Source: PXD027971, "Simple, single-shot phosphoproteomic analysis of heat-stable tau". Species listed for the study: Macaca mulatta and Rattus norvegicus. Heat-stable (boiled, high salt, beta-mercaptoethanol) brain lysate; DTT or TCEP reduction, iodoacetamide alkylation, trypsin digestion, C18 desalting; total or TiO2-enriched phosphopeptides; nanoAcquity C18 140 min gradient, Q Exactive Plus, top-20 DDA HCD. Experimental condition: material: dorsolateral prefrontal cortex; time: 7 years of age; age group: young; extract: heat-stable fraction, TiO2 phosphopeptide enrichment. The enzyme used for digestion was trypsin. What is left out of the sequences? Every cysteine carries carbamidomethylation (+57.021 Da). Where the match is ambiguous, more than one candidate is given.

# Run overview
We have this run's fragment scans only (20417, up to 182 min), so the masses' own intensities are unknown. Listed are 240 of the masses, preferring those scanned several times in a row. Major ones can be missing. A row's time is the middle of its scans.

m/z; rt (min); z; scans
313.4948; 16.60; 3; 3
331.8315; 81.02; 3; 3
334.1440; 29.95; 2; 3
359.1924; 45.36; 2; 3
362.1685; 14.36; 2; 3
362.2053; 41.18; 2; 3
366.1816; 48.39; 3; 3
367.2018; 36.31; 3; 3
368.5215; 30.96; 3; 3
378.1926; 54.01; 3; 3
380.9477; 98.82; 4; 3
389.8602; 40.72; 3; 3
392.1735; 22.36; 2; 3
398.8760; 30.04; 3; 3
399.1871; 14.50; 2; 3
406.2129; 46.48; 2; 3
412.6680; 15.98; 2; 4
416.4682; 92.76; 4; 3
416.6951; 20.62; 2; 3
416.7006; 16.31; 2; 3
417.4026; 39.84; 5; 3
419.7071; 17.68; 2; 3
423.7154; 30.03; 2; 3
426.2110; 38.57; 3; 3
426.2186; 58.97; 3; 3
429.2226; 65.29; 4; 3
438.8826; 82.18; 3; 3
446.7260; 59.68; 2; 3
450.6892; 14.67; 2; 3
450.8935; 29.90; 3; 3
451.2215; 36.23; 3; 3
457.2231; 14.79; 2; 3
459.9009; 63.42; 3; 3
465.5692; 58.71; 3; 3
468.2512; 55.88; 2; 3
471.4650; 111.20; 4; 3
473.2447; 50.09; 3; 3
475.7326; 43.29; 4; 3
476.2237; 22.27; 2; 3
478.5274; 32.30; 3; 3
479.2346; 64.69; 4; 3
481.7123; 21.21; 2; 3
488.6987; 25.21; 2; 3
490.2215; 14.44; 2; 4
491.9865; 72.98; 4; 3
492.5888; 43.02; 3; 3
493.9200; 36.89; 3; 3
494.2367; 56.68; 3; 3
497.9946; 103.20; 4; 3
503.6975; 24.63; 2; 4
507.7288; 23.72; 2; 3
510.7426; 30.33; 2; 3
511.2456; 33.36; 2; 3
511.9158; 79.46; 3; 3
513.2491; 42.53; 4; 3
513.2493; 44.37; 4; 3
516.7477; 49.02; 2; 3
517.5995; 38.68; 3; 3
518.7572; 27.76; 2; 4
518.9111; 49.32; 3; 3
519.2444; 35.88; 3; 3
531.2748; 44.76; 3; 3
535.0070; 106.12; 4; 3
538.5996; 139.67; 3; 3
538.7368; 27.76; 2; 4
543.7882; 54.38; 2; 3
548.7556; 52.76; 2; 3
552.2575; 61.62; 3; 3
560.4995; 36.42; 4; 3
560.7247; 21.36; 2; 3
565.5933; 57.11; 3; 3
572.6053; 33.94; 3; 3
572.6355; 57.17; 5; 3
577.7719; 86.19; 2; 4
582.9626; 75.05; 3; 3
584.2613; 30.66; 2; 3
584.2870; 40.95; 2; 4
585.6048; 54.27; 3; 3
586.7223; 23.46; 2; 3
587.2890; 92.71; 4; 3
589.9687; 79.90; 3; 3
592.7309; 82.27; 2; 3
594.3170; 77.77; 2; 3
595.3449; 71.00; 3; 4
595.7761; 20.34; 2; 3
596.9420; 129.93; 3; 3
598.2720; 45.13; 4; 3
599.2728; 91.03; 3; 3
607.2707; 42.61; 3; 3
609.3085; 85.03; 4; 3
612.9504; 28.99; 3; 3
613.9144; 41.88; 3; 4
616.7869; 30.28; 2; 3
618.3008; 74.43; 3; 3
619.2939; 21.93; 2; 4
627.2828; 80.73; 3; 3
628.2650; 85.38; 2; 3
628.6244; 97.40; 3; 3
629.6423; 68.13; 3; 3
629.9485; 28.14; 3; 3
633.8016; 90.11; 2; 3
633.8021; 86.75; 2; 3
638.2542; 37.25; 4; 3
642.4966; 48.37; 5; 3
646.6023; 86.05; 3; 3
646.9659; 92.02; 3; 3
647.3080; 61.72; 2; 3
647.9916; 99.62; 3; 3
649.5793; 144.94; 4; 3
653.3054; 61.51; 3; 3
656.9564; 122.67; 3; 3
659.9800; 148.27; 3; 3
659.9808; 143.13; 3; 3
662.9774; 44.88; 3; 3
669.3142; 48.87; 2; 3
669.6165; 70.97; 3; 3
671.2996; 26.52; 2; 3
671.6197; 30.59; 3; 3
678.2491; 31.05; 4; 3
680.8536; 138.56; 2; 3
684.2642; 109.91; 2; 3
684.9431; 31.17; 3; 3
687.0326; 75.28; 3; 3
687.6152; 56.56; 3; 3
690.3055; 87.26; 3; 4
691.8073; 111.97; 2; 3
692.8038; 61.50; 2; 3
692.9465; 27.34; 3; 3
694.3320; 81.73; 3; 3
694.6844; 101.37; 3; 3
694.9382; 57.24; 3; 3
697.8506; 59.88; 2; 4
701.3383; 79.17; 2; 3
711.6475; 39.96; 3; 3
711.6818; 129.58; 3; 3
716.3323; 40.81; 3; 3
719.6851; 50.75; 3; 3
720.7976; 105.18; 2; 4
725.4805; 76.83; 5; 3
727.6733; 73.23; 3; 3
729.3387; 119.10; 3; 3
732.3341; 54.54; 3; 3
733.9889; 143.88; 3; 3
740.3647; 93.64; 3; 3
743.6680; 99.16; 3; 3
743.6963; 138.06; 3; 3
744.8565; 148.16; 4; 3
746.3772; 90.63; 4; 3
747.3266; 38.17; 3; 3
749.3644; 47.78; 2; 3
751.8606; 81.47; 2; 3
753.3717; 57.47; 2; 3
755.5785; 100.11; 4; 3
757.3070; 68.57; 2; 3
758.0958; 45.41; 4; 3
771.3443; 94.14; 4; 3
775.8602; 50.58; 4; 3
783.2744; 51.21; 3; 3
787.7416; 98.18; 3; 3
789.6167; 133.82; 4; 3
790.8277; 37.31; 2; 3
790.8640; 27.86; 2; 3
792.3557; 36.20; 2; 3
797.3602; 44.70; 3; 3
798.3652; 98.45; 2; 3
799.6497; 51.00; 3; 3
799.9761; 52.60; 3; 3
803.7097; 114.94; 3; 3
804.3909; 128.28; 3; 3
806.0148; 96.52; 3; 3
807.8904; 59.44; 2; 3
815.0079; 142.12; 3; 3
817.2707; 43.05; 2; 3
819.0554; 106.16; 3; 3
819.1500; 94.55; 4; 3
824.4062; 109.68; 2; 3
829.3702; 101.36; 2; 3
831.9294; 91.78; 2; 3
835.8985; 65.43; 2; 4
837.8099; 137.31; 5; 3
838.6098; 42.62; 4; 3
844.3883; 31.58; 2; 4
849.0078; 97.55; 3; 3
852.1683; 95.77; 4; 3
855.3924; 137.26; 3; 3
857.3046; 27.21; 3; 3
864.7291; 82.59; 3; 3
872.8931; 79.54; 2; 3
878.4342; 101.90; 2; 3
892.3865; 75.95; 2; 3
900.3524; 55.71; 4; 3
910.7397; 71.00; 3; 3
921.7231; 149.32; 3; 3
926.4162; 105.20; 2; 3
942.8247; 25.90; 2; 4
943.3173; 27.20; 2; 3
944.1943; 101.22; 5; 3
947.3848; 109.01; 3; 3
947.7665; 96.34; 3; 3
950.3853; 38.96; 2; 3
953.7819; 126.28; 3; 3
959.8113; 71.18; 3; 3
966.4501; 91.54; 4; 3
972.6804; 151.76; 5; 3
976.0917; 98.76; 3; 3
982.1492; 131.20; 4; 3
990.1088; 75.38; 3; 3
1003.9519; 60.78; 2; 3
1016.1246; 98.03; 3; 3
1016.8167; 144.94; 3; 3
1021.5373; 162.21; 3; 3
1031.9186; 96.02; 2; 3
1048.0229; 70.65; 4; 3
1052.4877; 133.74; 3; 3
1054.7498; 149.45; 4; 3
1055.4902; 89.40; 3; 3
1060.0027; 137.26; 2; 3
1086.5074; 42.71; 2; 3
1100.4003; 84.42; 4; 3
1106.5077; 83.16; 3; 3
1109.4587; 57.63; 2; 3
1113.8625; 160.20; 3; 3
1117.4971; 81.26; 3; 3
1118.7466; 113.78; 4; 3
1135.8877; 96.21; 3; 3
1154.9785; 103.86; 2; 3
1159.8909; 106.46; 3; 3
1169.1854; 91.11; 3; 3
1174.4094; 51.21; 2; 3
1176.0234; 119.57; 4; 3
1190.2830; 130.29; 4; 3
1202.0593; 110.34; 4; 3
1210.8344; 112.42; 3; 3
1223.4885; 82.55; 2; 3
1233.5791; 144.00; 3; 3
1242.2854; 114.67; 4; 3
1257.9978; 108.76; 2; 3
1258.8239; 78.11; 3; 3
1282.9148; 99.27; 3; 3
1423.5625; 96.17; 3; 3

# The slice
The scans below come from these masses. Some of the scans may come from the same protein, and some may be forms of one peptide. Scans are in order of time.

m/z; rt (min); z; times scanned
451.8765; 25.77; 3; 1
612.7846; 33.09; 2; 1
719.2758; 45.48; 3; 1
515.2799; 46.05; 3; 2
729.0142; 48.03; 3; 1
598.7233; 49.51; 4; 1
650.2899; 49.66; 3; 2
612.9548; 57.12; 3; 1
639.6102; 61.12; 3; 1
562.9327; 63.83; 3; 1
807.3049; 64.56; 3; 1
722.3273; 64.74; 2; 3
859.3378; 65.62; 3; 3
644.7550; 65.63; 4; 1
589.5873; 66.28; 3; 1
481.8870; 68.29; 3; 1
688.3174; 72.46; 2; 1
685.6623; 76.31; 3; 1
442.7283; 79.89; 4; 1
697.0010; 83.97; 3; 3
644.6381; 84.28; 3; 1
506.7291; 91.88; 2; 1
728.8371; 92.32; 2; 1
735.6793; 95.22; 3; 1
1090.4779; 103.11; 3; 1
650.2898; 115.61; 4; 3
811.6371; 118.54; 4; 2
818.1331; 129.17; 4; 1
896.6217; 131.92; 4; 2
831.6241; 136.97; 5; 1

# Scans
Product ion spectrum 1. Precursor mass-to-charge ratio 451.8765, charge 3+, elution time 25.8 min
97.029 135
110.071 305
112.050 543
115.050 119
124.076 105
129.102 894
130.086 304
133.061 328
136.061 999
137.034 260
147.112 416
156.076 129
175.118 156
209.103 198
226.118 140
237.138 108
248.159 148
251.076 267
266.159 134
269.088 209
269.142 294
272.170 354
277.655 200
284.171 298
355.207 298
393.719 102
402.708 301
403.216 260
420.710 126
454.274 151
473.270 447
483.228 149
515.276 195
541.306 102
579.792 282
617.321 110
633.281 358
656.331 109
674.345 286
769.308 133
Fragment annotation:
| m/z | ion |
|---|---|
| 147.112 | y1 |
| 248.159 | y2 |
| 473.270 | y4 |
| 237.138 | y4++ |
| 617.321 | y6 |
| 674.345 | y7 |
| 129.102 | y1-H2O |
| 130.086 | y1-NH3 |
| 656.331 | y7-H2O |
| 483.228 | b4-H3PO4 |
Plausible peptides: {"QRES[+79.9663]VGGSPQTK": "firm, 98%"}

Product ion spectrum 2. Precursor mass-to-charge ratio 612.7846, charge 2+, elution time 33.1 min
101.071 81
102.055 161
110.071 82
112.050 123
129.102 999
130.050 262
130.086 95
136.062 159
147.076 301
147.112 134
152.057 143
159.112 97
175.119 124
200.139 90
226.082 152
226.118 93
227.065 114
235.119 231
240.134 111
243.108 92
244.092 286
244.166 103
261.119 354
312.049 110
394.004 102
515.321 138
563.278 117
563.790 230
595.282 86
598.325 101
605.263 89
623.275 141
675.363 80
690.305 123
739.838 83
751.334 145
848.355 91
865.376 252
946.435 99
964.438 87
Fragment annotation:
| m/z | ion |
|---|---|
| 147.076 | y1 |
| 261.119 | y2 |
| 235.119 | b2 |
| 623.275 | b6 |
| 751.334 | b7 |
| 865.376 | b8 |
| 964.438 | b9 |
| 130.050 | y1-NH3 |
| 243.108 | y2-H2O |
| 244.092 | y2-NH3 |
| 605.263 | b6-H2O |
| 848.355 | b8-NH3 |
| 946.435 | b9-H2O |
| 595.282 | a6 |
| 101.071 | imm. Q |
| 110.071 | imm. H |
Plausible peptides: {"HPSDSVQNVNQ": "firm, 99%"}

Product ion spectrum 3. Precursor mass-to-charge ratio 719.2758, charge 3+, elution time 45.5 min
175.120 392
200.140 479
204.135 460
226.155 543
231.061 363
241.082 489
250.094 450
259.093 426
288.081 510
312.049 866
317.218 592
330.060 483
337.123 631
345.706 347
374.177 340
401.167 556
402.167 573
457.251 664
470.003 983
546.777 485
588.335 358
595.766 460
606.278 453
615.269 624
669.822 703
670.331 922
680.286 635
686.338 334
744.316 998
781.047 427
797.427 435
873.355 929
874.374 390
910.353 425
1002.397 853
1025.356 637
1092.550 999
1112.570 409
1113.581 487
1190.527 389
Fragment annotation:
| m/z | ion |
|---|---|
| 680.286 | y6 |
| 910.353 | y8 |
| 1025.356 | y9 |
| 615.269 | b5 |
| 744.316 | b6 |
| 873.355 | b7 |
| 1002.397 | b8 |
Plausible peptides: {"RAEEEEEEEDDDSGEEMK": "good, 90%"}

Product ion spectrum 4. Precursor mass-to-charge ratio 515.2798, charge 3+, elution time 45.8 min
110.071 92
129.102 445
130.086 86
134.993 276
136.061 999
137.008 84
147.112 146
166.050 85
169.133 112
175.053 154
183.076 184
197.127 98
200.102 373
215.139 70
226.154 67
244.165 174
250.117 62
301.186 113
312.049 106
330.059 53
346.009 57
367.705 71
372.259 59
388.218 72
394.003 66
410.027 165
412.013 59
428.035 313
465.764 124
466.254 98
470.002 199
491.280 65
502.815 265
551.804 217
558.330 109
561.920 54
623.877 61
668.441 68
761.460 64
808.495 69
Fragment annotation:
| m/z | ion |
|---|---|
| 147.112 | y1 |
| 244.165 | y2 |
| 372.259 | y3 |
| 668.441 | y6 |
| 551.804 | y10++ |
| 200.102 | b2 |
| 129.102 | y1-H2O |
| 130.086 | y1-NH3 |
| 226.154 | y2-H2O |
| 808.495 | y8-H3PO4 |
| 502.815 | y10-H3PO4++ |
| 623.877 | y12-H3PO4++ |
| 183.076 | b2-NH3 |
Plausible peptides: {"AQLEPVAS[+79.9663]PAKKPK": "firm, 99%"}

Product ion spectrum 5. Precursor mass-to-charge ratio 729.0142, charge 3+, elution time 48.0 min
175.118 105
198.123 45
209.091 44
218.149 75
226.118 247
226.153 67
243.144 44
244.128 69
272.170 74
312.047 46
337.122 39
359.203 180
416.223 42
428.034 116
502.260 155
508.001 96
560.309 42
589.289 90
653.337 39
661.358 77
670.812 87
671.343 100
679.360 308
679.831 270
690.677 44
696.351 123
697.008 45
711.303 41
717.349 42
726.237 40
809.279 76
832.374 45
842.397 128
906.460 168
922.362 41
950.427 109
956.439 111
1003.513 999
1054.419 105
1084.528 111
Fragment annotation:
| m/z | ion |
|---|---|
| 175.118 | y1 |
| 560.309 | y6 |
| 661.358 | y7 |
| 906.460 | y10 |
| 1003.513 | y11 |
| 502.260 | y11++ |
| 726.237 | b6 |
| 1054.419 | b9 |
| 416.223 | y9-H2O++ |
| 809.279 | b7-H2O |
| 842.397 | b8-H3PO4 |
| 922.362 | b8-H2O |
| 956.439 | b9-H3PO4 |
| 1084.528 | b10-H3PO4 |
| 696.351 | parent-H3PO4+++ |
| 226.118 | internal SGV-H2O |
| 226.153 | internal KP |
| 243.144 | internal NK |
| 244.128 | internal SGV |
Plausible peptides: {"RASS[+79.9663]EDTLNKPGSTTASGVAR": "tentative, 45%", "RAS[+79.9663]SEDTLNKPGSTTASGVAR": "tentative, 45%"}

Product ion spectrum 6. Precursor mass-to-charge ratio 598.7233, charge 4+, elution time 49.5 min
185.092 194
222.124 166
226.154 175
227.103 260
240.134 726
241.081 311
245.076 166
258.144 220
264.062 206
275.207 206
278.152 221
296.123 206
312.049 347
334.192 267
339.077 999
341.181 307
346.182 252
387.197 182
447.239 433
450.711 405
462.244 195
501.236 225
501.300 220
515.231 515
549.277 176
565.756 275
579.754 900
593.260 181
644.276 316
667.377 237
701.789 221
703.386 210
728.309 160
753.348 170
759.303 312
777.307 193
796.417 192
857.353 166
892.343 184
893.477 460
Fragment annotation:
| m/z | ion |
|---|---|
| 278.152 | y2 |
| 593.260 | y5 |
| 450.711 | b7++ |
| 515.231 | b8++ |
| 579.754 | b9++ |
| 644.276 | b10++ |
| 701.789 | b11++ |
| 759.303 | b12++ |
| 777.307 | y7-H3PO4 |
| 892.343 | y8-H3PO4 |
Plausible peptides: {"RRAEEEEEEEDDDS[+79.9663]GEEMK": "good, 90%"}

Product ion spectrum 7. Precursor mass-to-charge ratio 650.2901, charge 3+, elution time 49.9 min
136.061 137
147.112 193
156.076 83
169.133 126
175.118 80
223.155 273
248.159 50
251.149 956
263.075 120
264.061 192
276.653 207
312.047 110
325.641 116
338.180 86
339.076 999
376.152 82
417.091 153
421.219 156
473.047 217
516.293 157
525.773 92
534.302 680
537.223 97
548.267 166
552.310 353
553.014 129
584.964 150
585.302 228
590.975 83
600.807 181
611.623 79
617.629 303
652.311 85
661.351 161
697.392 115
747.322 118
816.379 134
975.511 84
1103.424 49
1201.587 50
Fragment annotation:
| m/z | ion |
|---|---|
| 147.112 | y1 |
| 248.159 | y2 |
| 548.267 | y5 |
| 661.351 | y6 |
| 975.511 | y9 |
| 1201.587 | y11 |
| 325.641 | b5-H3PO4++ |
| 747.322 | b6-H3PO4 |
| 652.311 | b11-H3PO4++ |
| 617.629 | parent-H3PO4+++ |
Plausible peptides: {"T[+79.9663]RSRS[+79.9663]PESQVIGENTK": "tentative, 45%", "TRS[+79.9663]RS[+79.9663]PESQVIGENTK": "speculative, 35%", "T[+79.9663]RS[+79.9663]RSPESQVIGENTK": "speculative, 5%"}

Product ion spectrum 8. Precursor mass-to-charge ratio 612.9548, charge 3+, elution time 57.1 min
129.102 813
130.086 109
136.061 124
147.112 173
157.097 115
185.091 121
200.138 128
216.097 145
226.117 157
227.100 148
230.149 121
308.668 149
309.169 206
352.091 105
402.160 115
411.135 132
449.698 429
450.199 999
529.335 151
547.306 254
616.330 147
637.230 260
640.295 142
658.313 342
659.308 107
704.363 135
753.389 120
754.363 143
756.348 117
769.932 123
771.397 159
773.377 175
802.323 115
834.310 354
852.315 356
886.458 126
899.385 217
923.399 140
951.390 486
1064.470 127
Fragment annotation:
| m/z | ion |
|---|---|
| 773.377 | y7 |
| 886.458 | y8 |
| 411.135 | b3 |
| 637.230 | b5 |
| 852.315 | b7 |
| 951.390 | b8 |
| 1064.470 | b9 |
| 226.117 | y2-H2O |
| 227.100 | y2-NH3 |
| 756.348 | y7-NH3 |
| 834.310 | b7-H2O |
| 923.399 | a8 |
| 402.160 | internal GENT |
Plausible peptides: {"SRS[+79.9663]PESQVIGENTKQP": "fair, 80%", "S[+79.9663]RSPESQVIGENTKQP": "speculative, 10%"}

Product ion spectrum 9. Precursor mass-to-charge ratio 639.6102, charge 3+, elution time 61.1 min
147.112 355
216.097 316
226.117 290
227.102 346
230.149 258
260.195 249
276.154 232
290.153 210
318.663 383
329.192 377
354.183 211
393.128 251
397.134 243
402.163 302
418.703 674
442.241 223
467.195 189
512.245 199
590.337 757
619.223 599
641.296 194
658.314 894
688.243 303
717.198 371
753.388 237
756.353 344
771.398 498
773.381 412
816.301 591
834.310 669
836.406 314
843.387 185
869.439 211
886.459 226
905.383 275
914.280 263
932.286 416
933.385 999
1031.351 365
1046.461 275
Fragment annotation:
| m/z | ion |
|---|---|
| 773.381 | y7 |
| 886.459 | y8 |
| 717.198 | b5 |
| 932.286 | b7 |
| 1031.351 | b8 |
| 226.117 | y2-H2O |
| 227.102 | y2-NH3 |
| 756.353 | y7-NH3 |
| 869.439 | y8-NH3 |
| 393.128 | b3-H3PO4 |
| 619.223 | b5-H3PO4 |
| 834.310 | b7-H3PO4 |
| 914.280 | b7-H2O |
| 933.385 | b8-H3PO4 |
| 467.195 | b8-H3PO4++ |
| 1046.461 | b9-H3PO4 |
| 216.097 | internal SQ |
| 230.149 | internal TK |
| 402.163 | internal GENT |
Plausible peptides: {"S[+79.9663]RS[+79.9663]PESQVIGENTKQP": "good, 90%"}

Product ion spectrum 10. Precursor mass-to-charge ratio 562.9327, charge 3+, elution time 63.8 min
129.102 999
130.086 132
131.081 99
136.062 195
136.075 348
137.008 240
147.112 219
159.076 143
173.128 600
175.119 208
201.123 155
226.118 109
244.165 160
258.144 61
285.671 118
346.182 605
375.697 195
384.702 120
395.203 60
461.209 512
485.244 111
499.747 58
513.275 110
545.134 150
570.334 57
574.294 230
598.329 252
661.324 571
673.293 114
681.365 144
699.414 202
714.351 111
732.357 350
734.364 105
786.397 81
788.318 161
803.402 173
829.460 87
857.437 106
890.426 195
Fragment annotation:
| m/z | ion |
|---|---|
| 175.119 | y1 |
| 346.182 | y3 |
| 461.209 | y4 |
| 574.294 | y5 |
| 661.324 | y6 |
| 732.357 | y7 |
| 803.402 | y8 |
| 890.426 | y9 |
| 714.351 | y7-H2O |
| 485.244 | b5-H3PO4 |
| 598.329 | b6-H3PO4 |
| 786.397 | b8-H3PO4 |
| 857.437 | b9-H3PO4 |
| 131.081 | internal AS-CO |
| 159.076 | internal AS |
| 173.128 | internal SL-CO |
| 201.123 | internal SL |
Plausible peptides: {"S[+79.9663]RTASLTSAASIDGNR": "tentative, 45%", "SRTAS[+79.9663]LTSAASIDGNR": "speculative, 35%", "SRT[+79.9663]ASLTSAASIDGNR": "speculative, 10%"}

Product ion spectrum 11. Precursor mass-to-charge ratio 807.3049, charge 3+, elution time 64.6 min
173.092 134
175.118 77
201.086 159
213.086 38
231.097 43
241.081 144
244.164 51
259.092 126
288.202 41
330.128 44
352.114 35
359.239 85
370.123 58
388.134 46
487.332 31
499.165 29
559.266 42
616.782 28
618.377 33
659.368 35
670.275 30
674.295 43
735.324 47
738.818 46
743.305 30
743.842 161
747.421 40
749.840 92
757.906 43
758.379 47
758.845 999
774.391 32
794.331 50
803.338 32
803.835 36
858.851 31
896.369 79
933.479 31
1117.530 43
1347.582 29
Fragment annotation:
| m/z | ion |
|---|---|
| 175.118 | y1 |
| 288.202 | y2 |
| 359.239 | y3 |
| 487.332 | y4 |
| 618.377 | y5 |
| 747.421 | y6 |
| 933.479 | y8 |
| 201.086 | b2 |
| 330.128 | b3 |
| 1117.530 | y10-H3PO4 |
| 559.266 | y10-H3PO4++ |
| 616.782 | y11-H3PO4++ |
| 1347.582 | y12-H3PO4 |
| 674.295 | y12-H3PO4++ |
| 738.818 | y13-H3PO4++ |
| 803.338 | y14-H3PO4++ |
| 173.092 | a2 |
| 370.123 | internal EEE-H2O |
| 388.134 | internal EEE |
| 803.835 | y14-H3PO4++ 13C |
Plausible peptides: {"AEEEEEEEDDDS[+79.9663]GEEMKALR": "firm, 99%"}

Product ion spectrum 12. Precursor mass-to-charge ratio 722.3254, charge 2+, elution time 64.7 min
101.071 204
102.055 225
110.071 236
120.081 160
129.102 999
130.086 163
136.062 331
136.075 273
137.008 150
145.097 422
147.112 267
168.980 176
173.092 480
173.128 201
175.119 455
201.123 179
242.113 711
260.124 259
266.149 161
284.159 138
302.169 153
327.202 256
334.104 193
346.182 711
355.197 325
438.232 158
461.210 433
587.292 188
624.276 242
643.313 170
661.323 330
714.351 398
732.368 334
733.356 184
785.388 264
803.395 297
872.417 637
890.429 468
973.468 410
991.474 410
Fragment annotation:
| m/z | ion |
|---|---|
| 175.119 | y1 |
| 346.182 | y3 |
| 461.210 | y4 |
| 173.092 | b2 |
| 260.124 | b3 |
| 643.313 | y6-H3PO4 |
| 714.351 | y7-H3PO4 |
| 785.388 | y8-H3PO4 |
| 872.417 | y9-H3PO4 |
| 973.468 | y10-H3PO4 |
| 587.292 | y12-H3PO4++ |
| 242.113 | b3-H2O |
| 355.197 | b4-H2O |
| 145.097 | a2 |
| 173.128 | internal SL-CO |
| 201.123 | internal SL |
| 284.159 | internal SLT-H2O |
| 302.169 | internal SLT |
Plausible peptides: {"TASLTSAAS[+79.9663]IDGNR": "speculative, 35%", "TASLTS[+79.9663]AASIDGNR": "speculative, 30%", "TASLT[+79.9663]SAASIDGNR": "speculative, 20%", "TAS[+79.9663]LTSAASIDGNR": "speculative, 10%"}

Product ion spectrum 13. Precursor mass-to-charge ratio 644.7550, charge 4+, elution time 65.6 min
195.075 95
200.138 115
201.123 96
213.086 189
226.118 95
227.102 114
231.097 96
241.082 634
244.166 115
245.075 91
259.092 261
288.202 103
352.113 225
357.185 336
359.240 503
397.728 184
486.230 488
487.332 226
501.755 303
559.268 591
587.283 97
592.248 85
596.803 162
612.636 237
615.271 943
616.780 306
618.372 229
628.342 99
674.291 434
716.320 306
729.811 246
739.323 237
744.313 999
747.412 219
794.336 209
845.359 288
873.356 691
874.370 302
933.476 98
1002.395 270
Against scan 11, the neutral mass is about 156.10 Da heavier. The peaks in common include that scan's y2, y3, y4, y5, y6 and y8. Shifted by that mass: scan 11's b2 to 357.185 (b3 here), b3 to 486.230 (b4 here).
Fragment annotation:
| m/z | ion |
|---|---|
| 288.202 | y2 |
| 359.240 | y3 |
| 487.332 | y4 |
| 618.372 | y5 |
| 747.412 | y6 |
| 933.476 | y8 |
| 357.185 | b3 |
| 486.230 | b4 |
| 615.271 | b5 |
| 744.313 | b6 |
| 873.356 | b7 |
| 1002.395 | b8 |
| 501.755 | y9-H3PO4++ |
| 559.268 | y10-H3PO4++ |
| 616.780 | y11-H3PO4++ |
| 674.291 | y12-H3PO4++ |
| 716.320 | a6 |
| 845.359 | a7 |
| 200.138 | internal KA |
| 231.097 | internal EE-CO |
| 241.082 | internal EE-H2O |
| 245.075 | internal ED |
| 259.092 | internal EE |
Plausible peptides: {"RAEEEEEEEDDDS[+79.9663]GEEMKALR": "firm, 99%"}

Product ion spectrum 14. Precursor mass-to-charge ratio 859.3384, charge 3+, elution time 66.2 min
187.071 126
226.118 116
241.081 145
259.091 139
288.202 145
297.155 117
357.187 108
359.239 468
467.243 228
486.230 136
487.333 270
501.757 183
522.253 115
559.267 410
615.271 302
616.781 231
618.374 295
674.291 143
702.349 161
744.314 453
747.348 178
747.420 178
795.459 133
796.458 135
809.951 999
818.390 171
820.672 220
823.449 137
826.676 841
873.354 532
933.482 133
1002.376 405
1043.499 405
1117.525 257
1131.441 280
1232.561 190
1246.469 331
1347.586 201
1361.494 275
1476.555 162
Same neutral mass as scan 13, at another charge. The peaks in common include that scan's b6, b7, y2, y3, y4, y5, y6 and y8.
Fragment annotation:
| m/z | ion |
|---|---|
| 288.202 | y2 |
| 359.239 | y3 |
| 487.333 | y4 |
| 618.374 | y5 |
| 747.420 | y6 |
| 933.482 | y8 |
| 467.243 | y8++ |
| 357.187 | b3 |
| 486.230 | b4 |
| 615.271 | b5 |
| 744.314 | b6 |
| 873.354 | b7 |
| 1131.441 | b9 |
| 1246.469 | b10 |
| 1361.494 | b11 |
| 501.757 | y9-H3PO4++ |
| 1117.525 | y10-H3PO4 |
| 559.267 | y10-H3PO4++ |
| 1232.561 | y11-H3PO4 |
| 616.781 | y11-H3PO4++ |
| 1347.586 | y12-H3PO4 |
| 674.291 | y12-H3PO4++ |
| 826.676 | parent-H3PO4+++ |
| 187.071 | internal GE |
| 241.081 | internal EE-H2O |
| 259.091 | internal EE |
Plausible peptides: {"RAEEEEEEEDDDS[+79.9663]GEEMKALR": "firm, 99%"}

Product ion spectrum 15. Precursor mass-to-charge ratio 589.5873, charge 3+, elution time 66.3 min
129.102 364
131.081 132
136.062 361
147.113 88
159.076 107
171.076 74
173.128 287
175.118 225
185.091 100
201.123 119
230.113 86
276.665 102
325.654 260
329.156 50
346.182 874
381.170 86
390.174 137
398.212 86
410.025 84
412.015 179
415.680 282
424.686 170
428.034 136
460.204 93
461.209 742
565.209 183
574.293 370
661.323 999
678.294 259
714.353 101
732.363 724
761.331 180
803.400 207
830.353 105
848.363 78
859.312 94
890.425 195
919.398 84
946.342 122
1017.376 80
Fragment annotation:
| m/z | ion |
|---|---|
| 175.118 | y1 |
| 346.182 | y3 |
| 461.209 | y4 |
| 574.293 | y5 |
| 661.323 | y6 |
| 732.363 | y7 |
| 803.400 | y8 |
| 890.425 | y9 |
| 329.156 | y3-NH3 |
| 714.353 | y7-H2O |
| 398.212 | b4-H3PO4 |
| 565.209 | b5-H3PO4 |
| 678.294 | b6-H3PO4 |
| 859.312 | b7-H2O |
| 390.174 | b7-H3PO4++ |
| 946.342 | b8-H2O |
| 1017.376 | b9-H2O |
| 131.081 | internal SA-CO |
| 159.076 | internal SA |
| 173.128 | internal SI-CO |
| 201.123 | internal SI |
| 230.113 | internal SAA |
Plausible peptides: {"S[+79.9663]RTAS[+79.9663]LTSAASIDGNR": "tentative, 50%", "SRT[+79.9663]AS[+79.9663]LTSAASIDGNR": "tentative, 45%"}

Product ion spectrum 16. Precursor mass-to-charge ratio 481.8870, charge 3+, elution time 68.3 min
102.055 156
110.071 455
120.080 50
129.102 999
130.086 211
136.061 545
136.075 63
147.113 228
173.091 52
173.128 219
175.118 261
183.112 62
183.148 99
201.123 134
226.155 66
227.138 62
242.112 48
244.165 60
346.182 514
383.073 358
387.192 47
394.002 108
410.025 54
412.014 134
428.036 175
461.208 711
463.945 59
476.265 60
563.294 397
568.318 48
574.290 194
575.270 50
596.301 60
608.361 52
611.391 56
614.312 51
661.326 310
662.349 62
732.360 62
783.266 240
Fragment annotation:
| m/z | ion |
|---|---|
| 175.118 | y1 |
| 346.182 | y3 |
| 461.208 | y4 |
| 574.290 | y5 |
| 661.326 | y6 |
| 732.360 | y7 |
| 173.091 | b2 |
| 242.112 | b3-H3PO4 |
| 614.312 | b7-H3PO4 |
Plausible peptides: {"TAS[+79.9663]LTSAASIDGNR": "tentative, 50%", "TASLTS[+79.9663]AASIDGNR": "speculative, 30%", "TASLT[+79.9663]SAASIDGNR": "speculative, 20%"}

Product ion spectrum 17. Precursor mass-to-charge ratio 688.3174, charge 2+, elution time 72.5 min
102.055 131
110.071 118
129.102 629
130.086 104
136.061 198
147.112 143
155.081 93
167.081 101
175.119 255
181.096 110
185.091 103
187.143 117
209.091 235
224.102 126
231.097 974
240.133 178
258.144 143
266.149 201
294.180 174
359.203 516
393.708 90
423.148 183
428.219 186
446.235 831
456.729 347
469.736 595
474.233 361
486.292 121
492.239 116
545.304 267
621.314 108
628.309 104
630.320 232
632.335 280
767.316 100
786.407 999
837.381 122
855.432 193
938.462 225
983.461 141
Fragment annotation:
| m/z | ion |
|---|---|
| 175.119 | y1 |
| 359.203 | y3 |
| 446.235 | y4 |
| 545.304 | y5 |
| 632.335 | y6 |
| 786.407 | y8 |
| 393.708 | y8++ |
| 209.091 | b2 |
| 855.432 | y9-H3PO4 |
| 492.239 | b5-H3PO4 |
| 181.096 | a2 |
| 294.180 | a3 |
| 155.081 | internal PG |
| 167.081 | internal SP-H2O |
| 185.091 | internal SP |
Plausible peptides: {"[-17.0265]-QPLTS[+79.9663]PGSVSPSR": "firm, 99%"}

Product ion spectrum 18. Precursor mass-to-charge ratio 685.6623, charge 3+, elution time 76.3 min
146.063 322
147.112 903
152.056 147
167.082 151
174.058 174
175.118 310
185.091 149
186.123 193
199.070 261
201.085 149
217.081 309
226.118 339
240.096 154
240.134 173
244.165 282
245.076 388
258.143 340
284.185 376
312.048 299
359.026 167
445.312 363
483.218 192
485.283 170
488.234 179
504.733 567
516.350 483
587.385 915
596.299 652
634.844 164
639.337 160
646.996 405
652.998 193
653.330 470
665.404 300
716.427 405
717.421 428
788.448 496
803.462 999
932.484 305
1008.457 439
Fragment annotation:
| m/z | ion |
|---|---|
| 147.112 | y1 |
| 445.312 | y4 |
| 516.350 | y5 |
| 587.385 | y6 |
| 716.427 | y7 |
| 803.462 | y8 |
| 1008.457 | b9 |
| 483.218 | b5-H2O |
| 596.299 | b6-H2O |
| 652.998 | parent-H3PO4+++ |
| 186.123 | internal GK |
| 199.070 | internal ES-H2O |
| 201.085 | internal EA |
| 217.081 | internal ES |
| 240.134 | internal KE-H2O |
| 245.076 | internal DE |
| 258.143 | internal KE |
Plausible peptides: {"EGGKELLS[+79.9663]NDESEAAGLKK": "good, 90%"}

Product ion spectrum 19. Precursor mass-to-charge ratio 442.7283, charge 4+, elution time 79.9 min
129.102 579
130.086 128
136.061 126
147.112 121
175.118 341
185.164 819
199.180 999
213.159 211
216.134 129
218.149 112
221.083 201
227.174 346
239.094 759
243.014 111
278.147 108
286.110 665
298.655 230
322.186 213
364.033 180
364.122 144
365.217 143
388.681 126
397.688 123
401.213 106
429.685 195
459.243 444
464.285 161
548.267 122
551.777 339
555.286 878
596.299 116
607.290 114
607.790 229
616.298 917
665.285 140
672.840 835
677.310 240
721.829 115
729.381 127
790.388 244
Fragment annotation:
| m/z | ion |
|---|---|
| 175.118 | y1 |
| 401.213 | y3 |
| 555.286 | y5 |
| 278.147 | y5++ |
| 665.285 | y11++ |
| 721.829 | y12++ |
| 213.159 | b2 |
| 551.777 | y10-H3PO4++ |
| 616.298 | y11-H3PO4++ |
| 672.840 | y12-H3PO4++ |
| 729.381 | y13-H3PO4++ |
| 185.164 | a2 |
| 199.180 | internal LL-CO |
| 227.174 | internal LL |
Plausible peptides: {"VLLLEANRHS[+79.9663]PGPER": "firm, 99%"}

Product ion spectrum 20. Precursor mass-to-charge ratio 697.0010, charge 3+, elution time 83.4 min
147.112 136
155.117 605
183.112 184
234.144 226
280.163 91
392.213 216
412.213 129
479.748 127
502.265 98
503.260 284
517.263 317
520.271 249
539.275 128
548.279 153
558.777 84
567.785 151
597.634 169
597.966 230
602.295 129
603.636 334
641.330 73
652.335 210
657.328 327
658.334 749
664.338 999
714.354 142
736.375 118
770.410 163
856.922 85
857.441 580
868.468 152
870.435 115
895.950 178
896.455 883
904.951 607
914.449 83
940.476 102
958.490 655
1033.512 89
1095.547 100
Fragment annotation:
| m/z | ion |
|---|---|
| 147.112 | y1 |
| 234.144 | y2 |
| 392.213 | y4 |
| 520.271 | y5 |
| 657.328 | y6 |
| 770.410 | y7 |
| 857.441 | y8 |
| 958.490 | y9 |
| 479.748 | y9++ |
| 1095.547 | y10 |
| 548.279 | y10++ |
| 904.951 | y16++ |
| 603.636 | y16+++ |
| 641.330 | y17+++ |
| 940.476 | y9-H2O |
| 539.275 | y10-H2O++ |
| 895.950 | y16-H2O++ |
| 183.112 | b2-H3PO4 |
| 280.163 | b3-H3PO4 |
| 652.335 | b6-H3PO4 |
| 896.455 | b8-H3PO4 |
| 1033.512 | b9-H3PO4 |
| 517.263 | b9-H3PO4++ |
| 567.785 | b10-H3PO4++ |
| 736.375 | b13-H3PO4++ |
| 664.338 | parent-H3PO4+++ |
| 714.354 | internal PDRTPF |
Plausible peptides: {"S[+79.9663]LPDRTPFHTSLHQGTSK": "firm, 98%"}

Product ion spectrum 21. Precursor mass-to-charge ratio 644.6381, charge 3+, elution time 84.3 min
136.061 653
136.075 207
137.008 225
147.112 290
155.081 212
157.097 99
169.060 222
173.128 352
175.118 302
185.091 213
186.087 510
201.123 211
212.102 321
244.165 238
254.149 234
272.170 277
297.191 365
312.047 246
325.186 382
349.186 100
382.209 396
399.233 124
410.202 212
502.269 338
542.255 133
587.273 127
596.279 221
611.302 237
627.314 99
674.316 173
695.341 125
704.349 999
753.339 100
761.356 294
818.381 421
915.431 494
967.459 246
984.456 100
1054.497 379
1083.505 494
Fragment annotation:
| m/z | ion |
|---|---|
| 175.118 | y1 |
| 502.269 | y4 |
| 674.316 | y6 |
| 761.356 | y7 |
| 818.381 | y8 |
| 915.431 | y9 |
| 753.339 | y15++ |
| 186.087 | b2 |
| 984.456 | y10-H3PO4 |
| 1083.505 | y11-H3PO4 |
| 542.255 | y11-H3PO4++ |
| 627.314 | y13-H3PO4++ |
| 704.349 | y15-H3PO4++ |
| 169.060 | b2-NH3 |
| 410.202 | b5-NH3 |
| 155.081 | internal PG |
| 212.102 | internal PGG |
| 325.186 | internal GLPG |
Plausible peptides: {"GQAGLPGGLVS[+79.9663]PGSGDQAQR": "firm, 99%"}

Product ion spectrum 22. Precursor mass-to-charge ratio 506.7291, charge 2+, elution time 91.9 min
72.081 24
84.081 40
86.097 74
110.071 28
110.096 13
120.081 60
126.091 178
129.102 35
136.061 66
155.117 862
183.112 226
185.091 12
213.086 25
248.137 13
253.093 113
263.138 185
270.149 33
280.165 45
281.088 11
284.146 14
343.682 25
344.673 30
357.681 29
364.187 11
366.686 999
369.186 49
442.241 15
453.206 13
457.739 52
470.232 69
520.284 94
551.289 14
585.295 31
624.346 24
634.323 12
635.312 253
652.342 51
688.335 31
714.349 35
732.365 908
Fragment annotation:
| m/z | ion |
|---|---|
| 263.138 | y2 |
| 364.187 | y3 |
| 520.284 | y4 |
| 635.312 | y5 |
| 732.365 | y6 |
| 366.686 | y6++ |
| 281.088 | b2 |
| 714.349 | y6-H2O |
| 357.681 | y6-H2O++ |
| 183.112 | b2-H3PO4 |
| 280.165 | b3-H3PO4 |
| 551.289 | b5-H3PO4 |
| 652.342 | b6-H3PO4 |
| 253.093 | a2 |
| 457.739 | parent-H3PO4++ |
| 185.091 | internal PD-CO |
| 213.086 | internal PD |
| 369.186 | internal PDR |
| 470.232 | internal PDRT |
| 86.097 | imm. L/I |
| 120.081 | imm. F |
Plausible peptides: {"S[+79.9663]LPDRTPF": "firm, 99%"}

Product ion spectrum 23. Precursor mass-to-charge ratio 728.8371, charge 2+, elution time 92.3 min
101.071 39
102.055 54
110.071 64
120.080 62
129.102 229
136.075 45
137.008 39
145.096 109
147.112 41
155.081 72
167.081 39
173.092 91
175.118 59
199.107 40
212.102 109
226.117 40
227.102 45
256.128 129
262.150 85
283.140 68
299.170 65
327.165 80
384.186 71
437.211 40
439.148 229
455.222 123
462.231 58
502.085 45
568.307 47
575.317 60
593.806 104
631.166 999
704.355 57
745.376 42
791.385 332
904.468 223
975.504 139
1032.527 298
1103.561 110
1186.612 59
Fragment annotation:
| m/z | ion |
|---|---|
| 175.118 | y1 |
| 262.150 | y2 |
| 462.231 | y4 |
| 575.317 | y5 |
| 704.355 | y6 |
| 791.385 | y7 |
| 904.468 | y8 |
| 975.504 | y9 |
| 1032.527 | y10 |
| 1103.561 | y11 |
| 173.092 | b2 |
| 1186.612 | y12-H3PO4 |
| 593.806 | y12-H3PO4++ |
| 155.081 | b2-H2O |
| 256.128 | b3-H3PO4 |
| 327.165 | b4-H3PO4 |
| 384.186 | b5-H3PO4 |
| 455.222 | b6-H3PO4 |
| 568.307 | b7-H3PO4 |
| 145.096 | a2 |
| 102.055 | imm. E |
Plausible peptides: {"TAT[+79.9663]AGAISELAESR": "firm, 99%"}

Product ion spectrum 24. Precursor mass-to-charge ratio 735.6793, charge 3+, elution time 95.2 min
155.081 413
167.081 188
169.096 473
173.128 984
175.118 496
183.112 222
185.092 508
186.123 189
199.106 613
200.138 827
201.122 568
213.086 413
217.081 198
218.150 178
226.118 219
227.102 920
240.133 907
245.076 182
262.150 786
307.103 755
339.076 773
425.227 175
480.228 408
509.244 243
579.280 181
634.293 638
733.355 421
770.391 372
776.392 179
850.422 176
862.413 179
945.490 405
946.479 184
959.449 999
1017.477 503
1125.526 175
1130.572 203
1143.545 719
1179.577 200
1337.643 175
Fragment annotation:
| m/z | ion |
|---|---|
| 175.118 | y1 |
| 262.150 | y2 |
| 634.293 | y5 |
| 733.355 | y6 |
| 862.413 | y7 |
| 959.449 | y8 |
| 480.228 | y8++ |
| 1143.545 | y10 |
| 1337.643 | y12 |
| 201.122 | b2 |
| 1125.526 | y10-H2O |
| 183.112 | b2-H2O |
| 770.391 | b8-H3PO4 |
| 173.128 | a2 |
| 167.081 | internal SP-H2O |
| 185.092 | internal SP |
| 199.106 | internal PE-CO |
| 227.102 | internal PE |
Plausible peptides: {"SLSPKSTS[+79.9663]PPPSPEVWADSR": "tentative, 50%", "SLS[+79.9663]PKSTSPPPSPEVWADSR": "speculative, 20%", "SLSPKS[+79.9663]TSPPPSPEVWADSR": "speculative, 10%", "SLSPKST[+79.9663]SPPPSPEVWADSR": "speculative, 5%"}

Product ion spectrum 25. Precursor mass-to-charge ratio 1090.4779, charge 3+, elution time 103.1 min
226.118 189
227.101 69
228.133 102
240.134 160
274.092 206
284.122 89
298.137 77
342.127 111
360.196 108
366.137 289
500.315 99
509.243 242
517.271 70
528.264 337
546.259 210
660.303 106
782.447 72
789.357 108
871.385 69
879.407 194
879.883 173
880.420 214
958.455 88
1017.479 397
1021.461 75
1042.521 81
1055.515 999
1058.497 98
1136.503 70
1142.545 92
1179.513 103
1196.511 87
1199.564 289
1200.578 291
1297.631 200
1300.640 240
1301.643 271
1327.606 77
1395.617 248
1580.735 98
Fragment annotation:
| m/z | ion |
|---|---|
| 360.196 | y3 |
| 546.259 | y5 |
| 660.303 | y6 |
| 958.455 | y9 |
| 1055.515 | y10 |
| 528.264 | y10++ |
| 1142.545 | y11 |
| 1199.564 | y12 |
| 879.407 | y18++ |
| 880.420 | b7 |
| 782.447 | b7-H3PO4 |
| 871.385 | b16-H3PO4++ |
| 1200.578 | y12 13C |
Plausible peptides: {"TTLS[+79.9663]RLQSTEFS[+79.9663]PSGSETGSPGLQNGEGQR via the M+1 peak": "speculative, 20%", "TT[+79.9663]LSRLQSTEFS[+79.9663]PSGSETGSPGLQNGEGQR via the M+1 peak": "speculative, 15%", "T[+79.9663]TLSRLQSTEFS[+79.9663]PSGSETGSPGLQNGEGQR via the M+1 peak": "speculative, 10%", "TTLS[+79.9663]RLQS[+79.9663]TEFSPSGSETGSPGLQNGEGQR via the M+1 peak": "speculative, 10%"}

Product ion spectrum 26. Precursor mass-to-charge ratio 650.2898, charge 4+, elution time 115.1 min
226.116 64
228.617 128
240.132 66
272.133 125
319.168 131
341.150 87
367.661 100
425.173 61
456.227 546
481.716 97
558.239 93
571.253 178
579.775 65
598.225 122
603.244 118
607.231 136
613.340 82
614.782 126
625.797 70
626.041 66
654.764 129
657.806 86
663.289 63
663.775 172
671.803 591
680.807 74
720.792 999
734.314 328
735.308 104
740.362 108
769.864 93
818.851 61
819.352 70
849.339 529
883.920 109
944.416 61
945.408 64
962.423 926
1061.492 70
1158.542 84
Fragment annotation:
| m/z | ion |
|---|---|
| 319.168 | y3 |
| 456.227 | y4 |
| 228.617 | y4++ |
| 571.253 | y5 |
| 734.314 | y6 |
| 367.661 | y6++ |
| 849.339 | y7 |
| 425.173 | y7++ |
| 962.423 | y8 |
| 481.716 | y8++ |
| 1061.492 | y9 |
| 1158.542 | y10 |
| 579.775 | y10++ |
| 272.133 | b2 |
| 607.231 | b10++ |
| 663.775 | b11++ |
| 720.792 | b12++ |
| 818.851 | b14++ |
| 944.416 | y8-H2O |
| 341.150 | b3-H3PO4 |
| 603.244 | b5-H3PO4 |
| 558.239 | b10-H3PO4++ |
| 598.225 | b10-H2O++ |
| 614.782 | b11-H3PO4++ |
| 654.764 | b11-H2O++ |
| 671.803 | b12-H3PO4++ |
| 769.864 | b14-H3PO4++ |
| 883.920 | b16-H3PO4++ |
| 819.352 | b14++ 13C |
Plausible peptides: {"RDS[+79.9663]FDDRGPSLNPVLDYDHGSR": "good, 95%"}

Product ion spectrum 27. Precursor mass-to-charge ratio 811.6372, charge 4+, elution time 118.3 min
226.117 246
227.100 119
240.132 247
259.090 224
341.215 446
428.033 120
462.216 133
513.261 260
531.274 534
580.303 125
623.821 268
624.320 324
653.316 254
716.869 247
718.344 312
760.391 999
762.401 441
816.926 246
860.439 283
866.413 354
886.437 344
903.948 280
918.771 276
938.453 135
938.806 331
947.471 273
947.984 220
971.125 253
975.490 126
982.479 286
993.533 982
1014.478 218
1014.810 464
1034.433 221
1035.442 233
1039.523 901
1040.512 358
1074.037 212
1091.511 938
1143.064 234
Fragment annotation:
| m/z | ion |
|---|---|
| 580.303 | y12++ |
| 623.821 | y13++ |
| 716.869 | y15++ |
| 760.391 | y16++ |
| 816.926 | y17++ |
| 860.439 | y18++ |
| 903.948 | y19++ |
| 947.471 | y20++ |
| 1039.523 | y22++ |
| 918.771 | y28+++ |
| 1014.478 | y31+++ |
| 938.453 | y20-H2O++ |
| 982.479 | y21-NH3++ |
| 1074.037 | y23-H3PO4++ |
| 624.320 | y13++ 13C |
| 1014.810 | y31+++ 13C |
Plausible peptides: {"MAMGVSALTHS[+79.9663]PSSSSISSVSSVASSVGGRPSR": "fair, 65%", "MAMGVS[+79.9663]ALTHSPSSSSISSVSSVASSVGGRPSR": "speculative, 15%", "MAMGVSALT[+79.9663]HSPSSSSISSVSSVASSVGGRPSR": "speculative, 5%"}

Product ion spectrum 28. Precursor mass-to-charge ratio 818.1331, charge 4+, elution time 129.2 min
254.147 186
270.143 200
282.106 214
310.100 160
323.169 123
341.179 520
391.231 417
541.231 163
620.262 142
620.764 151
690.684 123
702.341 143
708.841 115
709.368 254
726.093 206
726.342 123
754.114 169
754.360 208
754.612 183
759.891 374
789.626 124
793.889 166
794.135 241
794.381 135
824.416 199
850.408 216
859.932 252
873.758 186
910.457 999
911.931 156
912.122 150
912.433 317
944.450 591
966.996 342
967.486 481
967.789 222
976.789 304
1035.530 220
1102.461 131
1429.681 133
Fragment annotation:
| m/z | ion |
|---|---|
| 391.231 | y3 |
| 709.368 | y13++ |
| 759.891 | y14++ |
| 824.416 | y15++ |
| 859.932 | y16++ |
| 910.457 | y17++ |
| 966.996 | y18++ |
| 1035.530 | y19++ |
| 690.684 | y19+++ |
| 873.758 | y24+++ |
| 944.450 | y26+++ |
| 254.147 | b3-H2O |
| 341.179 | b4-H3PO4 |
| 1102.461 | b11-H3PO4 |
| 620.262 | b12-H3PO4++ |
| 620.764 | b12-H3PO4++ 13C |
Plausible peptides: {"ASLS[+79.9663]PDASDFEHITAETPSRPLSSTSNPFK": "tentative, 55%", "AS[+79.9663]LSPDASDFEHITAETPSRPLSSTSNPFK": "speculative, 25%", "ASLSPDAS[+79.9663]DFEHITAETPSRPLSSTSNPFK": "speculative, 10%"}

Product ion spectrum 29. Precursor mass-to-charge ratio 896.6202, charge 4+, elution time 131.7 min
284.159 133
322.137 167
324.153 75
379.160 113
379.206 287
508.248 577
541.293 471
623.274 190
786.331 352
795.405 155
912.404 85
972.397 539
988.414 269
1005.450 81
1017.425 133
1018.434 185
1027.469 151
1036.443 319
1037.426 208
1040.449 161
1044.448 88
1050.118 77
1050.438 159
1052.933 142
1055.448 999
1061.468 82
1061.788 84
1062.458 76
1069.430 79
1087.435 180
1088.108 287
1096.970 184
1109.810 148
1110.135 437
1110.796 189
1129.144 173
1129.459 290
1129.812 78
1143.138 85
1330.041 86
Fragment annotation:
| m/z | ion |
|---|---|
| 379.206 | y3 |
| 508.248 | y4 |
| 623.274 | y5 |
| 786.331 | y6 |
| 972.397 | y8 |
| 1087.435 | y9 |
| 1088.108 | y27+++ |
| 322.137 | b3 |
| 379.160 | b4 |
| 1069.430 | y9-H2O |
| 988.414 | y16-H3PO4++ |
| 1052.933 | y17-H3PO4++ |
| 1027.469 | b18-H2O++ |
Plausible peptides: {"TGYGGGFNERENVEYIEREES[+79.9663]DGEYDEFGR": "good, 90%"}

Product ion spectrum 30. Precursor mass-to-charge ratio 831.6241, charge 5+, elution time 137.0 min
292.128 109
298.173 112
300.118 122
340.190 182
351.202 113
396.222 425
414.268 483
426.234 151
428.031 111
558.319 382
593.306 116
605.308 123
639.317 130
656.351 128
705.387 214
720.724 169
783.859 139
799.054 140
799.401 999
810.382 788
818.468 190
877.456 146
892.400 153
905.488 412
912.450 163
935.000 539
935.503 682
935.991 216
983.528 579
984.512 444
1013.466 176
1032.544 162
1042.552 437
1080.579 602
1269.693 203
Fragment annotation:
| m/z | ion |
|---|---|
| 414.268 | y4 |
| 558.319 | y6 |
| 705.387 | y7 |
| 818.468 | y8 |
| 905.488 | y9 |
| 1042.552 | y10 |
| 1269.693 | y12 |
| 935.000 | y17++ |
| 983.528 | y18++ |
| 1080.579 | y20++ |
| 720.724 | y20+++ |
| 984.512 | y27+++ |
| 396.222 | b4 |
| 935.503 | b9 |
| 877.456 | y16-H2O++ |
| 292.128 | internal FGS |
| 298.173 | internal LPS |
| 426.234 | internal PSLQ |
Plausible peptides: {"NAPLPSLQNGPNTPNKPSS[+79.9663]PPPPQQFVVQHSLFGSPVAK": "tentative, 45%", "NAPLPSLQNGPNT[+79.9663]PNKPSSPPPPQQFVVQHSLFGSPVAK": "speculative, 30%", "NAPLPSLQNGPNTPNKPS[+79.9663]SPPPPQQFVVQHSLFGSPVAK": "speculative, 10%", "NAPLPS[+79.9663]LQNGPNTPNKPSSPPPPQQFVVQHSLFGSPVAK": "speculative, 5%"}

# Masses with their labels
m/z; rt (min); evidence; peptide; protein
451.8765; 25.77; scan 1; QRES[+79.9663]VGGSPQTK; DMTN
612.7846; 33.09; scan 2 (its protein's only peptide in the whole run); HPSDSVQNVNQ; SLC19A1 (rests on one peptide)
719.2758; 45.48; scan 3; RAEEEEEEEDDDSGEEMK; DMTN
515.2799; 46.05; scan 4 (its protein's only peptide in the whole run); AQLEPVAS[+79.9663]PAKKPK; PLEC (rests on one peptide)
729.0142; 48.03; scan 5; RASS[+79.9663]EDTLNKPGSTTASGVAR (site uncertain); SPECC1
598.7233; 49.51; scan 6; RRAEEEEEEEDDDS[+79.9663]GEEMK; DMTN
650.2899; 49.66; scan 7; T[+79.9663]RSRS[+79.9663]PESQVIGENTK (site uncertain); Zinc finger Ran-binding domain-containing protein 2 (A0A1D5Q8F9)
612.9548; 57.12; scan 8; SRS[+79.9663]PESQVIGENTKQP (site uncertain); Zinc finger Ran-binding domain-containing protein 2 (A0A1D5Q8F9)
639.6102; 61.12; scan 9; S[+79.9663]RS[+79.9663]PESQVIGENTKQP; Zinc finger Ran-binding domain-containing protein 2 (A0A1D5Q8F9)
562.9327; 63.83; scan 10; S[+79.9663]RTASLTSAASIDGNR (site uncertain); NDRG2
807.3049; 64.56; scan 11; AEEEEEEEDDDS[+79.9663]GEEMKALR; DMTN
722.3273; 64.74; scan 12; TASLTSAAS[+79.9663]IDGNR (site uncertain); NDRG2
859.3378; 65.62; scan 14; RAEEEEEEEDDDS[+79.9663]GEEMKALR; DMTN
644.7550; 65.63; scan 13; RAEEEEEEEDDDS[+79.9663]GEEMKALR; DMTN
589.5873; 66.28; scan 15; S[+79.9663]RTAS[+79.9663]LTSAASIDGNR (site uncertain); NDRG2
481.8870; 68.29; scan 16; TAS[+79.9663]LTSAASIDGNR (site uncertain); NDRG2
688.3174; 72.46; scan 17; [-17.0265]-QPLTS[+79.9663]PGSVSPSR; DMTN
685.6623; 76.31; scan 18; EGGKELLS[+79.9663]NDESEAAGLKK; PSD3
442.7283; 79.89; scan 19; VLLLEANRHS[+79.9663]PGPER; CLIP2
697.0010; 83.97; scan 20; S[+79.9663]LPDRTPFHTSLHQGTSK; DMTN
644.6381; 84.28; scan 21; GQAGLPGGLVS[+79.9663]PGSGDQAQR; JCAD
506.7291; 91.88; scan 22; S[+79.9663]LPDRTPF; DMTN
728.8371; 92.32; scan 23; TAT[+79.9663]AGAISELAESR; SPECC1
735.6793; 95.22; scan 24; SLSPKSTS[+79.9663]PPPSPEVWADSR (site uncertain); DMTN
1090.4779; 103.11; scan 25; TTLS[+79.9663]RLQSTEFS[+79.9663]PSGSETGSPGLQNGEGQR via the M+1 peak (only a guess); DMTN, if the peptide is right
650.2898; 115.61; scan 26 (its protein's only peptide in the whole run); RDS[+79.9663]FDDRGPSLNPVLDYDHGSR; MATR3 (rests on one peptide)
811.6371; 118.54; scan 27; MAMGVSALTHS[+79.9663]PSSSSISSVSSVASSVGGRPSR (site uncertain); CLIP2
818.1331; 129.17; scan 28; ASLS[+79.9663]PDASDFEHITAETPSRPLSSTSNPFK (site uncertain); SPECC1
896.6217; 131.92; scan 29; TGYGGGFNERENVEYIEREES[+79.9663]DGEYDEFGR; Zinc finger Ran-binding domain-containing protein 2 (A0A1D5Q8F9)
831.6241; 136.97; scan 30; NAPLPSLQNGPNTPNKPSS[+79.9663]PPPPQQFVVQHSLFGSPVAK (site uncertain); MRTFB

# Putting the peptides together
- Scans 1, 3, 6, 11, 13, 14, 17, 20, 22 and 24: 9 peptides of Dematin (DMTN, I0FPW9). These scans cover residues 7-19, 85-104, 149-160, 213-234 and 269-286 of its 405 residues. Scan 25 may belong here too.
- Scans 5, 23 and 28: 3 peptides of Sperm antigen with calponin homology and coiled-coil domains 1 (SPECC1, F6YFS0). These scans cover residues 52-72, 76-89 and 322-351 of its 1068 residues.
- Scans 7, 8, 9 and 29: 3 peptides of Zinc finger Ran-binding domain-containing protein 2 (A0A1D5Q8F9). These scans cover residues 53-82 and 256-273 of its 273 residues.
- Scans 10, 12, 15 and 16: 2 peptides of Protein NDRG2 (NDRG2, A0A1D5R6P8). These scans cover residues 364-379 of its 407 residues.
- Scans 19 and 27: 2 peptides of CAP-Gly domain containing linker protein 2 (CLIP2, I2CUS1). These scans cover residues 304-336 and 914-928 of its 1046 residues.